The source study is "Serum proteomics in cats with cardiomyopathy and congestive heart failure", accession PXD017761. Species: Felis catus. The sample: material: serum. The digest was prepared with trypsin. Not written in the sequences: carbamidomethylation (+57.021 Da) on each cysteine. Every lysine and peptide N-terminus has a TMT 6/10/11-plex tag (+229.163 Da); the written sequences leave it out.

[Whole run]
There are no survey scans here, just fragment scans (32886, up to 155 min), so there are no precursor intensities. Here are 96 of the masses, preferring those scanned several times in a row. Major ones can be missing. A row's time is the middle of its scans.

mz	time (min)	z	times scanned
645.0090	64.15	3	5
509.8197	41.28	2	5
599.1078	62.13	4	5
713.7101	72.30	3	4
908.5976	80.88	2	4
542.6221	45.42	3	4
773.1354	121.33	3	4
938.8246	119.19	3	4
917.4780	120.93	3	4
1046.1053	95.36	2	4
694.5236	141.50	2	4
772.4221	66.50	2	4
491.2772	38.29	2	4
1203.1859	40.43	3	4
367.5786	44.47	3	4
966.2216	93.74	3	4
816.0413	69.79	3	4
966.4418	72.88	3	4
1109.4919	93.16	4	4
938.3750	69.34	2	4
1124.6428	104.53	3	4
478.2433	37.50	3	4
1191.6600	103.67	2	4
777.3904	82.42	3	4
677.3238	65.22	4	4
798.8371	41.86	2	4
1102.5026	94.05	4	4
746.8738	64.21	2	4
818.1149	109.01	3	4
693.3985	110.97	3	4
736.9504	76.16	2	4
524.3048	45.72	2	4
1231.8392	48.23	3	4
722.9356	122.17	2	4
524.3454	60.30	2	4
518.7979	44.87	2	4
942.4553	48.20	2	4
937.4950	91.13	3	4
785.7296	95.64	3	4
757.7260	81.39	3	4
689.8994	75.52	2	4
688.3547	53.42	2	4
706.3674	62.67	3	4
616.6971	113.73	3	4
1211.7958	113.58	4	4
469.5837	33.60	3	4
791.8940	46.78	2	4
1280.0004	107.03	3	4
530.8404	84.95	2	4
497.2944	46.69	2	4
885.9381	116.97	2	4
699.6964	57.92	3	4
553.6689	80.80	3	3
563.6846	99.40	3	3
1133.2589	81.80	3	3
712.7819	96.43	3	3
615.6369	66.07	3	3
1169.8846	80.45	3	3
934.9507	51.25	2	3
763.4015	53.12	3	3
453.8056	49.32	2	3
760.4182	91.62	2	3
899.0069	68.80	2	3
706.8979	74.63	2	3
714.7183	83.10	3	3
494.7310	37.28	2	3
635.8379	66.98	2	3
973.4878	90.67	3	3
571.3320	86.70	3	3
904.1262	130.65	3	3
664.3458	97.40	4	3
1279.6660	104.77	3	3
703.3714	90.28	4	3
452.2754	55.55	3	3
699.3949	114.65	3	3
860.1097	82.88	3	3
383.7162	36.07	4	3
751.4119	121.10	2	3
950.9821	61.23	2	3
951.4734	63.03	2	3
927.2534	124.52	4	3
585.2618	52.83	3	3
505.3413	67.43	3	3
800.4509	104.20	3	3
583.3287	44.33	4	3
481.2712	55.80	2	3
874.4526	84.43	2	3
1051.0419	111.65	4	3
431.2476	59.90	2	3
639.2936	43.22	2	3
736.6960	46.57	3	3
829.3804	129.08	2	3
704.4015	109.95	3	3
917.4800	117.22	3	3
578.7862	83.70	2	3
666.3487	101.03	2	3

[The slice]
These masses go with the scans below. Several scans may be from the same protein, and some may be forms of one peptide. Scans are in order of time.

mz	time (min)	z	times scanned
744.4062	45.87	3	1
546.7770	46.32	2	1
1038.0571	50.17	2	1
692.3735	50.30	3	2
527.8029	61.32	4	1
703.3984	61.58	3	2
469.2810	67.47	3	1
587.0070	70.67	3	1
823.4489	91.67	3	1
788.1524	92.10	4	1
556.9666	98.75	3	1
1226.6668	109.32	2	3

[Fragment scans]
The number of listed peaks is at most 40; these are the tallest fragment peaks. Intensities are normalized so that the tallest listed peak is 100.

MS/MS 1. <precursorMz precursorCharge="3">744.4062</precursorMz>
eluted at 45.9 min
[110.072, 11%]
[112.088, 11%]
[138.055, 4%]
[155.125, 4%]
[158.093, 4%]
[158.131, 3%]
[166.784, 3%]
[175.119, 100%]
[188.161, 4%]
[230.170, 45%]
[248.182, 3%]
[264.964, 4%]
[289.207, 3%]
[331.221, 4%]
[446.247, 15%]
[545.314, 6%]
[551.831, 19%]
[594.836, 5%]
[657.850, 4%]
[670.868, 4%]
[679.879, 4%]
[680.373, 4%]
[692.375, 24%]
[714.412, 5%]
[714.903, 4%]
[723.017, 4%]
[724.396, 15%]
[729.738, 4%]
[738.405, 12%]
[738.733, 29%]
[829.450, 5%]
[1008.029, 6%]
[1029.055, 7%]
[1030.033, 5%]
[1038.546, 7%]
Top hit: SEVAEKPVETENERR
Conf.: secure
Peak identities: 112.088 -> immonium R-NH3, 158.093 -> y1-NH3, 175.119 -> y1, 230.170 -> intact tag, 289.207 -> a1, 331.221 -> y2, 446.247 -> b2, 545.314 -> b3, 551.831 -> b6^2, 714.412 -> b9^2, 738.405 -> precursor-H2O^3, 738.733 -> precursor-NH3^3, 829.450 -> b11^2, 1029.055 -> b14^2

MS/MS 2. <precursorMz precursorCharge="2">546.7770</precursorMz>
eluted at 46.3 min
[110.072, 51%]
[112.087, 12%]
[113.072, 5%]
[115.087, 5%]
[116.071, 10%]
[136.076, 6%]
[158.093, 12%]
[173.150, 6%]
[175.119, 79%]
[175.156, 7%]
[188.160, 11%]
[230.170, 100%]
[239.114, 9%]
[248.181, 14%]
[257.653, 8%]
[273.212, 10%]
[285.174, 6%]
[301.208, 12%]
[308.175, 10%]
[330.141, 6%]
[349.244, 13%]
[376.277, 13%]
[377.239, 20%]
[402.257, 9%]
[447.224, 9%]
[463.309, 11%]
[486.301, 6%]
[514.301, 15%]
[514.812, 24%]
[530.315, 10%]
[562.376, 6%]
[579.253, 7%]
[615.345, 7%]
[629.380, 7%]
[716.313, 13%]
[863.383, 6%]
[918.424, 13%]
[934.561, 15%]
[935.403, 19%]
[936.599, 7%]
Top hit: FHTMGDR
Conf.: secure
Peak identities: 110.072 -> immonium H, 112.087 -> immonium R-NH3, 158.093 -> y1-NH3, 175.119 -> y1, 230.170 -> intact tag, 330.141 -> y3-NH3, 349.244 -> a1, 377.239 -> b1, 486.301 -> a2, 514.301 -> b2, 579.253 -> y5, 615.345 -> b3, 716.313 -> y6

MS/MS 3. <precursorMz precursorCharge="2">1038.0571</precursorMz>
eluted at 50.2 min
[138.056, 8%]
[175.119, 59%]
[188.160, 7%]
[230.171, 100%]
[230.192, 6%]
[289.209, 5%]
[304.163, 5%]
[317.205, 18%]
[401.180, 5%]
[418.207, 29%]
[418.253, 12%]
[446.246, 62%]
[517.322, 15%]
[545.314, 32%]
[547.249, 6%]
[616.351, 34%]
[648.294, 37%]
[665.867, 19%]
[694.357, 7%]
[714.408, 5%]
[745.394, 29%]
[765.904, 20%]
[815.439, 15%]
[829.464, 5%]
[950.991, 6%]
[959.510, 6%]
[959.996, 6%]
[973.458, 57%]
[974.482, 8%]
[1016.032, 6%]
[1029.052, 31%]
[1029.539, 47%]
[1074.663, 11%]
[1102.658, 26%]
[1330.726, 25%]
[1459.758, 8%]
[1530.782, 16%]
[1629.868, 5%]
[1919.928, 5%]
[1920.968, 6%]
Relative to scan 1, the neutral mass is about 156.10 Da lighter. Shared peaks include that scan's b2, b3, b9^2, b11^2 and y1. Moved by the same mass, divided by the ion's charge: scan 1's b14^2 to 950.991 (b13^2 here).
Top hit: SEVAEKPVETENER
Conf.: secure
Peak identities: 175.119 -> y1, 230.171 -> intact tag, 289.209 -> a1, 304.163 -> y2, 317.205 -> b1, 401.180 -> y3-NH3, 418.207 -> y3, 418.253 -> a2, 446.246 -> b2, 517.322 -> a3, 545.314 -> b3, 547.249 -> y4, 616.351 -> b4, 648.294 -> y5, 665.867 -> y9^2, 714.408 -> b9^2, 745.394 -> b5, 765.904 -> y11^2, 815.439 -> y12^2, 829.464 -> b11^2, 950.991 -> b13^2, 973.458 -> y8, 1029.052 -> precursor-H2O^2, 1029.539 -> precursor-NH3^2, 1074.663 -> a6, 1102.658 -> b6, 1330.726 -> y9, 1459.758 -> y10, 1530.782 -> y11, 1629.868 -> y12

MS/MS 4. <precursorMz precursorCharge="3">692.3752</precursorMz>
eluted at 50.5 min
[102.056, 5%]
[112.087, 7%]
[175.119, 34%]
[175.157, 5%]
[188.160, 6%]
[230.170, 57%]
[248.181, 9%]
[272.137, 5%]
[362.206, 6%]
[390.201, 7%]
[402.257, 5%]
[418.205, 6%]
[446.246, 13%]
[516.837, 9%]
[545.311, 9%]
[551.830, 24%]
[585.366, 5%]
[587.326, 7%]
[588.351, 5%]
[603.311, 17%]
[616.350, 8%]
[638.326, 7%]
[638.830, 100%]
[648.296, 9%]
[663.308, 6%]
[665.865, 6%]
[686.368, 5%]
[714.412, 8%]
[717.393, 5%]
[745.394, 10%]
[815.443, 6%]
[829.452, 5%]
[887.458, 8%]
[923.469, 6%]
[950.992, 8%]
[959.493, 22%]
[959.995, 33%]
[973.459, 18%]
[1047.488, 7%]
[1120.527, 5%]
The same neutral mass as scan 3, in a different charge state and at about the same time. Shared peaks include scan 3's b11^2, b13^2, y1, y3, y5, y8, y9^2 and y12^2.
Top hit: SEVAEKPVETENER
Conf.: secure
Peak identities: 102.056 -> immonium E, 112.087 -> immonium R-NH3, 175.119 -> y1, 230.170 -> intact tag, 418.205 -> y3, 446.246 -> b2, 545.311 -> b3, 551.830 -> b6^2, 616.350 -> b4, 648.296 -> y5, 665.865 -> y9^2, 686.368 -> precursor-H2O^3, 714.412 -> b9^2, 745.394 -> b5, 815.443 -> y12^2, 829.452 -> b11^2, 950.992 -> b13^2, 973.459 -> y8

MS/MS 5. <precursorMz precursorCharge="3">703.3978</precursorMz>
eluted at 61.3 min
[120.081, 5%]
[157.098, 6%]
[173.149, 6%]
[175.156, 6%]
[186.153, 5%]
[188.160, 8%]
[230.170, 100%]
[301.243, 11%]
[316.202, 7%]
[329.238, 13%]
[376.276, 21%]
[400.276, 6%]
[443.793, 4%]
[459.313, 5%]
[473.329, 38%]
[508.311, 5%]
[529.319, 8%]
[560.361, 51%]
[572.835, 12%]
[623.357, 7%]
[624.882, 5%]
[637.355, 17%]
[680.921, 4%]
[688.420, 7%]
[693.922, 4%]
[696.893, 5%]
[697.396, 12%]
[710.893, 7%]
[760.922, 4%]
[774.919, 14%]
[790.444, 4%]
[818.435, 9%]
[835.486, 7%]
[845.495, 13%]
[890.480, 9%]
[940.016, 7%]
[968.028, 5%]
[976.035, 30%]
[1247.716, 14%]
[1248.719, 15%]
Top hit: VAEKEEEFQSPK
Conf.: secure
Peak identities: 120.081 -> immonium F, 230.170 -> intact tag, 301.243 -> a1, 329.238 -> b1, 376.276 -> y1, 400.276 -> b2, 443.793 -> b4^2, 473.329 -> y2, 508.311 -> b5^2, 529.319 -> b3, 560.361 -> y3, 572.835 -> b6^2, 637.355 -> b7^2, 688.420 -> y4, 697.396 -> precursor-H2O^3, 710.893 -> b8^2, 774.919 -> b9^2, 790.444 -> y9^2, 818.435 -> b10^2, 835.486 -> y5, 890.480 -> y11^2

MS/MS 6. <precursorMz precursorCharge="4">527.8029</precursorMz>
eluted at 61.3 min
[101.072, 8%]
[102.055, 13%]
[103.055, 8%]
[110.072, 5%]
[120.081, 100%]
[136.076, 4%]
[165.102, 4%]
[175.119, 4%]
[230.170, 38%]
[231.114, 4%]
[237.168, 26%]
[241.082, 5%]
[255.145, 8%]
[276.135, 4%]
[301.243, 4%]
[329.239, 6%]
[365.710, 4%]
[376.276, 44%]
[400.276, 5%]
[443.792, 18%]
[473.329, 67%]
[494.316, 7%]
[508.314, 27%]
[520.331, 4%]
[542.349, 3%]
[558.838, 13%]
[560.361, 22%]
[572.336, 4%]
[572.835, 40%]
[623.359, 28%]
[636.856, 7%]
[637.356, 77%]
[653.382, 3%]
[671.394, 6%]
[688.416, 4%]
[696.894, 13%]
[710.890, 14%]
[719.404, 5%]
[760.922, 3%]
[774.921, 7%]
Same neutral mass as scan 5, in a different charge state and at about the same time. Shared peaks include that scan's b6^2, b7^2, b8^2, b9^2, y1, y2, y3 and y4.
Top hit: VAEKEEEFQSPK
Conf.: secure
Peak identities: 101.072 -> immonium Q, 102.055 -> immonium E, 120.081 -> immonium F, 230.170 -> intact tag, 237.168 -> y2^2, 276.135 -> int FQ, 301.243 -> a1, 329.239 -> b1, 376.276 -> y1, 400.276 -> b2, 443.792 -> b4^2, 473.329 -> y2, 508.314 -> b5^2, 542.349 -> y3-H2O, 560.361 -> y3, 572.835 -> b6^2, 637.356 -> b7^2, 671.394 -> y4-NH3, 688.416 -> y4, 710.890 -> b8^2, 774.921 -> b9^2

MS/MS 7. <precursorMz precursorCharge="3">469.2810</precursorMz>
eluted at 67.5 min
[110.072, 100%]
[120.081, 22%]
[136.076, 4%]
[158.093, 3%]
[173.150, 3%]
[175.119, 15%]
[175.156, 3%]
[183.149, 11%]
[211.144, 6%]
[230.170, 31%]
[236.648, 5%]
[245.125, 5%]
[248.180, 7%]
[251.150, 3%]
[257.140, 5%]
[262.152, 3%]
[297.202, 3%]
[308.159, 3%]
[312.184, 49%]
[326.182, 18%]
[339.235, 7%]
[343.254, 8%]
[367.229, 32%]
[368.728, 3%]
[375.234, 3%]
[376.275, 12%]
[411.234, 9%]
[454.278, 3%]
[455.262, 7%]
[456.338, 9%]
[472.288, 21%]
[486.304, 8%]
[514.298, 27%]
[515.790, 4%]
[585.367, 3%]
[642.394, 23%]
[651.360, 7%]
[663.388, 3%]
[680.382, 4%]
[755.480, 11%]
Top hit: HFHLGLPLSR
Conf.: secure
Peak identities: 110.072 -> immonium H, 120.081 -> immonium F, 158.093 -> y1-NH3, 175.119 -> y1, 183.149 -> int LP-CO, 211.144 -> int LP, 230.170 -> intact tag, 236.648 -> y4^2, 245.125 -> y2-NH3, 251.150 -> int HL, 262.152 -> y2, 326.182 -> b3^2, 339.235 -> a1, 367.229 -> b1, 375.234 -> y3, 411.234 -> b5^2, 454.278 -> y4-H2O, 455.262 -> y4-NH3, 472.288 -> y4, 486.304 -> a2, 514.298 -> b2, 585.367 -> y5, 642.394 -> y6, 651.360 -> b3, 755.480 -> y7

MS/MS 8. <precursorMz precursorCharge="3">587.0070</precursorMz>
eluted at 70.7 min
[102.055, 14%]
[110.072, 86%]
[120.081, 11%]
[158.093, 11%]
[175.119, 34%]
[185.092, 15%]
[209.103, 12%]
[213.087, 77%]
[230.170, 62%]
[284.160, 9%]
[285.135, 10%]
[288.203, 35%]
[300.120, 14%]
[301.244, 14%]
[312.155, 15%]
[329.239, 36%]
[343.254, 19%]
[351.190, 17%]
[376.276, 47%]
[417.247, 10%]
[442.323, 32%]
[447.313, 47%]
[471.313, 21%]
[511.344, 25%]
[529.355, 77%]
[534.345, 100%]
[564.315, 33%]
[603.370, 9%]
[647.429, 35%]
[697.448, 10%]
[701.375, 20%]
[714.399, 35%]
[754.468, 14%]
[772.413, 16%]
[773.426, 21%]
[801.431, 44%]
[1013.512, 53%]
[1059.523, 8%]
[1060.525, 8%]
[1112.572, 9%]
Top hit: LQDQSPDVLSAK
Conf.: secure
Peak identities: 230.170 -> intact tag, 300.120 -> int SPD, 312.155 -> int PDV, 343.254 -> b1, 376.276 -> y1, 447.313 -> y2, 471.313 -> b2, 534.345 -> y3, 647.429 -> y4, 714.399 -> b4, 801.431 -> b5, 1013.512 -> b7, 1112.572 -> b8
Probably mixed in: VLSPAGTEAHFELR, charge 3, m/z 585.99; its peaks: 175.119 -> y1, 288.203 -> y2, 417.247 -> y3, 442.323 -> b2, 529.355 -> b3, 564.315 -> y4, 697.448 -> b5, 701.375 -> y5, 754.468 -> b6, 772.413 -> y6, 1059.523 -> y9

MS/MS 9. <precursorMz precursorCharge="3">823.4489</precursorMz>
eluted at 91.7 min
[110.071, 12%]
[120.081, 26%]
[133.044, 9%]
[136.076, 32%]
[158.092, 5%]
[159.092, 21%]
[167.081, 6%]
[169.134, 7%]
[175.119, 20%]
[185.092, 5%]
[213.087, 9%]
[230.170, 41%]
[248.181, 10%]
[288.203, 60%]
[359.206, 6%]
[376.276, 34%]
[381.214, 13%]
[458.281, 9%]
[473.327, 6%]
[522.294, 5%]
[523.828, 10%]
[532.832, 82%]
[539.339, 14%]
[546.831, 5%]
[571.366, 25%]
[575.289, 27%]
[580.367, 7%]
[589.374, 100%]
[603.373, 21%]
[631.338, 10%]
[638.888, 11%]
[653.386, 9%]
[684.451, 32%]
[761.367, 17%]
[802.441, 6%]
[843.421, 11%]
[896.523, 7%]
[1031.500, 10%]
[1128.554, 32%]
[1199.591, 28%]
Top hit: DLLLPDM(ox)LLAPSTPDEVDLR
Conf.: secure
Peak identities: 158.092 -> y1-NH3, 175.119 -> y1, 230.170 -> intact tag, 288.203 -> y2, 458.281 -> b2, 571.366 -> b3, 631.338 -> y5, 684.451 -> b4, 843.421 -> y7, 896.523 -> b6, 1031.500 -> y9, 1128.554 -> y10, 1199.591 -> y11

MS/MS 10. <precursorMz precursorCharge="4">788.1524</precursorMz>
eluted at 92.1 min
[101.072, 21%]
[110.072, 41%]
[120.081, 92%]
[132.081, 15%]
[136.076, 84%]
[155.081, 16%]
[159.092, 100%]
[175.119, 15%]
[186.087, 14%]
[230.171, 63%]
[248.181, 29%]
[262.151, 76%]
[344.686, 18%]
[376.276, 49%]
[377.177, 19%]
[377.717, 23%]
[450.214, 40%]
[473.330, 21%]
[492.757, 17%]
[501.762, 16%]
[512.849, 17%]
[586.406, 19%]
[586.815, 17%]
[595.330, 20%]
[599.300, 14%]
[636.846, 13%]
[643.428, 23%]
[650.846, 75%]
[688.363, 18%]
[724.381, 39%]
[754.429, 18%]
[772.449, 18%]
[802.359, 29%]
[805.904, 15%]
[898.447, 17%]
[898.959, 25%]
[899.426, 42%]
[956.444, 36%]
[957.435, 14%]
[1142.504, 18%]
Top hit: FSSHVGGTLGQFYQGVLWGPPAAADDSR
Conf.: probable
Peak identities: 101.072 -> immonium Q, 110.072 -> immonium H, 120.081 -> immonium F, 136.076 -> immonium Y, 155.081 -> int GP, 159.092 -> immonium W, 175.119 -> y1, 186.087 -> int GQ, 230.171 -> intact tag, 262.151 -> y2, 344.686 -> b4^2, 377.177 -> y3, 450.214 -> y9^2, 492.757 -> b8-H2O^2, 501.762 -> b8^2, 586.815 -> b10^2, 650.846 -> b11^2, 688.363 -> b4, 724.381 -> b12^2, 802.359 -> y8, 805.904 -> b13^2, 898.447 -> b15^2, 899.426 -> y9, 956.444 -> y10, 1142.504 -> y11

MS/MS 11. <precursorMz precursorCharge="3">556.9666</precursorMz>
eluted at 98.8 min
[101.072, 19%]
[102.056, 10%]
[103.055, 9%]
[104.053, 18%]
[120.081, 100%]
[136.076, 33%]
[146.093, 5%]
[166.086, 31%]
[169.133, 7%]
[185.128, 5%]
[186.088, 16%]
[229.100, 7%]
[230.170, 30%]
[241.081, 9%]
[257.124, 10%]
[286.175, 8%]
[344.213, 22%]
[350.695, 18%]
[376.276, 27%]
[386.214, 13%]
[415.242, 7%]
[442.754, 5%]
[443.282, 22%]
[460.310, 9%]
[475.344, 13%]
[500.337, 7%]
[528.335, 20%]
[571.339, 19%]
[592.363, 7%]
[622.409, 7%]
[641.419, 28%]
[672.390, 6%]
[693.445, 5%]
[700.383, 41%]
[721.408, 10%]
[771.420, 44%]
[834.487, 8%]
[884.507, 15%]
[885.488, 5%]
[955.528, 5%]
Top hit: NVQEAIAGQYSLF
Conf.: secure
Peak identities: 101.072 -> immonium Q, 102.056 -> immonium E, 120.081 -> immonium F, 136.076 -> immonium Y, 166.086 -> y1, 185.128 -> int AI, 186.088 -> int GQ, 230.170 -> intact tag, 257.124 -> int AGQ, 344.213 -> b1, 443.282 -> b2, 571.339 -> b3, 672.390 -> a4, 700.383 -> b4, 771.420 -> b5, 884.507 -> b6

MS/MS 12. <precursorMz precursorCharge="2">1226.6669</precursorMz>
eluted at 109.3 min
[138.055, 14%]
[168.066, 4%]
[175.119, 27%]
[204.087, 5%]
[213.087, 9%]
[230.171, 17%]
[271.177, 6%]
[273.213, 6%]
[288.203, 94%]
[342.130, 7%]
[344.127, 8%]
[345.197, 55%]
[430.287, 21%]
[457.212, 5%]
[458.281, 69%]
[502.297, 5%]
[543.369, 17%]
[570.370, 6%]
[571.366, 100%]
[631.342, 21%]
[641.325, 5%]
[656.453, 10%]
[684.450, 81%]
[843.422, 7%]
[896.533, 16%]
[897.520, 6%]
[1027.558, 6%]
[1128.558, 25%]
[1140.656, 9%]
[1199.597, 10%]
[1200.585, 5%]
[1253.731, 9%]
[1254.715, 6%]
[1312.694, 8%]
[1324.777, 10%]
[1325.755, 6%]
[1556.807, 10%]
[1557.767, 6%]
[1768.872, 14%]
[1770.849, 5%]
Relative to scan 9, this peptide measures about 16.01 Da lighter. The peaks in common include scan 9's b4, b6, y1, y2, y5, y7, y10 and y11.
Top hit: DLLLPDMLLAPSTPDEVDLR
Conf.: secure
Peak identities: 175.119 -> y1, 213.087 -> int PD, 230.171 -> intact tag, 271.177 -> y2-NH3, 288.203 -> y2, 342.130 -> int PDE, 344.127 -> int PDM, 345.197 -> b1, 430.287 -> a2, 457.212 -> int LPDM, 458.281 -> b2, 502.297 -> y4, 543.369 -> a3, 571.366 -> b3, 631.342 -> y5, 656.453 -> a4, 684.450 -> b4, 843.422 -> y7, 896.533 -> b6, 1027.558 -> b7, 1128.558 -> y10, 1140.656 -> b8, 1199.597 -> y11, 1253.731 -> b9, 1312.694 -> y12, 1324.777 -> b10, 1556.807 -> y14, 1768.872 -> y16

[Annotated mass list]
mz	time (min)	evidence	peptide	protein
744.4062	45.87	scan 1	SEVAEKPVETENERR	ITIH4
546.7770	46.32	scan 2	FHTMGDR	ITIH4
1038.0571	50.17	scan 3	SEVAEKPVETENER	ITIH4
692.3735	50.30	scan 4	SEVAEKPVETENER	ITIH4
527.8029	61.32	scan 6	VAEKEEEFQSPK	ITIH4
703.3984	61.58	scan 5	VAEKEEEFQSPK	ITIH4
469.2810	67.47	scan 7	HFHLGLPLSR	ITIH4
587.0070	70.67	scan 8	LQDQSPDVLSAK	ITIH4
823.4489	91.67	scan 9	DLLLPDM(ox)LLAPSTPDEVDLR	ITIH4
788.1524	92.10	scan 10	FSSHVGGTLGQFYQGVLWGPPAAADDSR	ITIH4
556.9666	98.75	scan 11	NVQEAIAGQYSLF	ITIH4
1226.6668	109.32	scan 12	DLLLPDMLLAPSTPDEVDLR	ITIH4

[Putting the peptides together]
- Scans 1, 2, 3, 4, 5, 6, 7, 8, 9, 10, 11 and 12: 9 peptides of Inter-alpha-trypsin inhibitor heavy chain 4 (ITIH4, A0ABI7XZM6). These scans cover residues 455-467, 551-562, 580-591, 656-687, 726-745 and 925-952 of its 988 residues.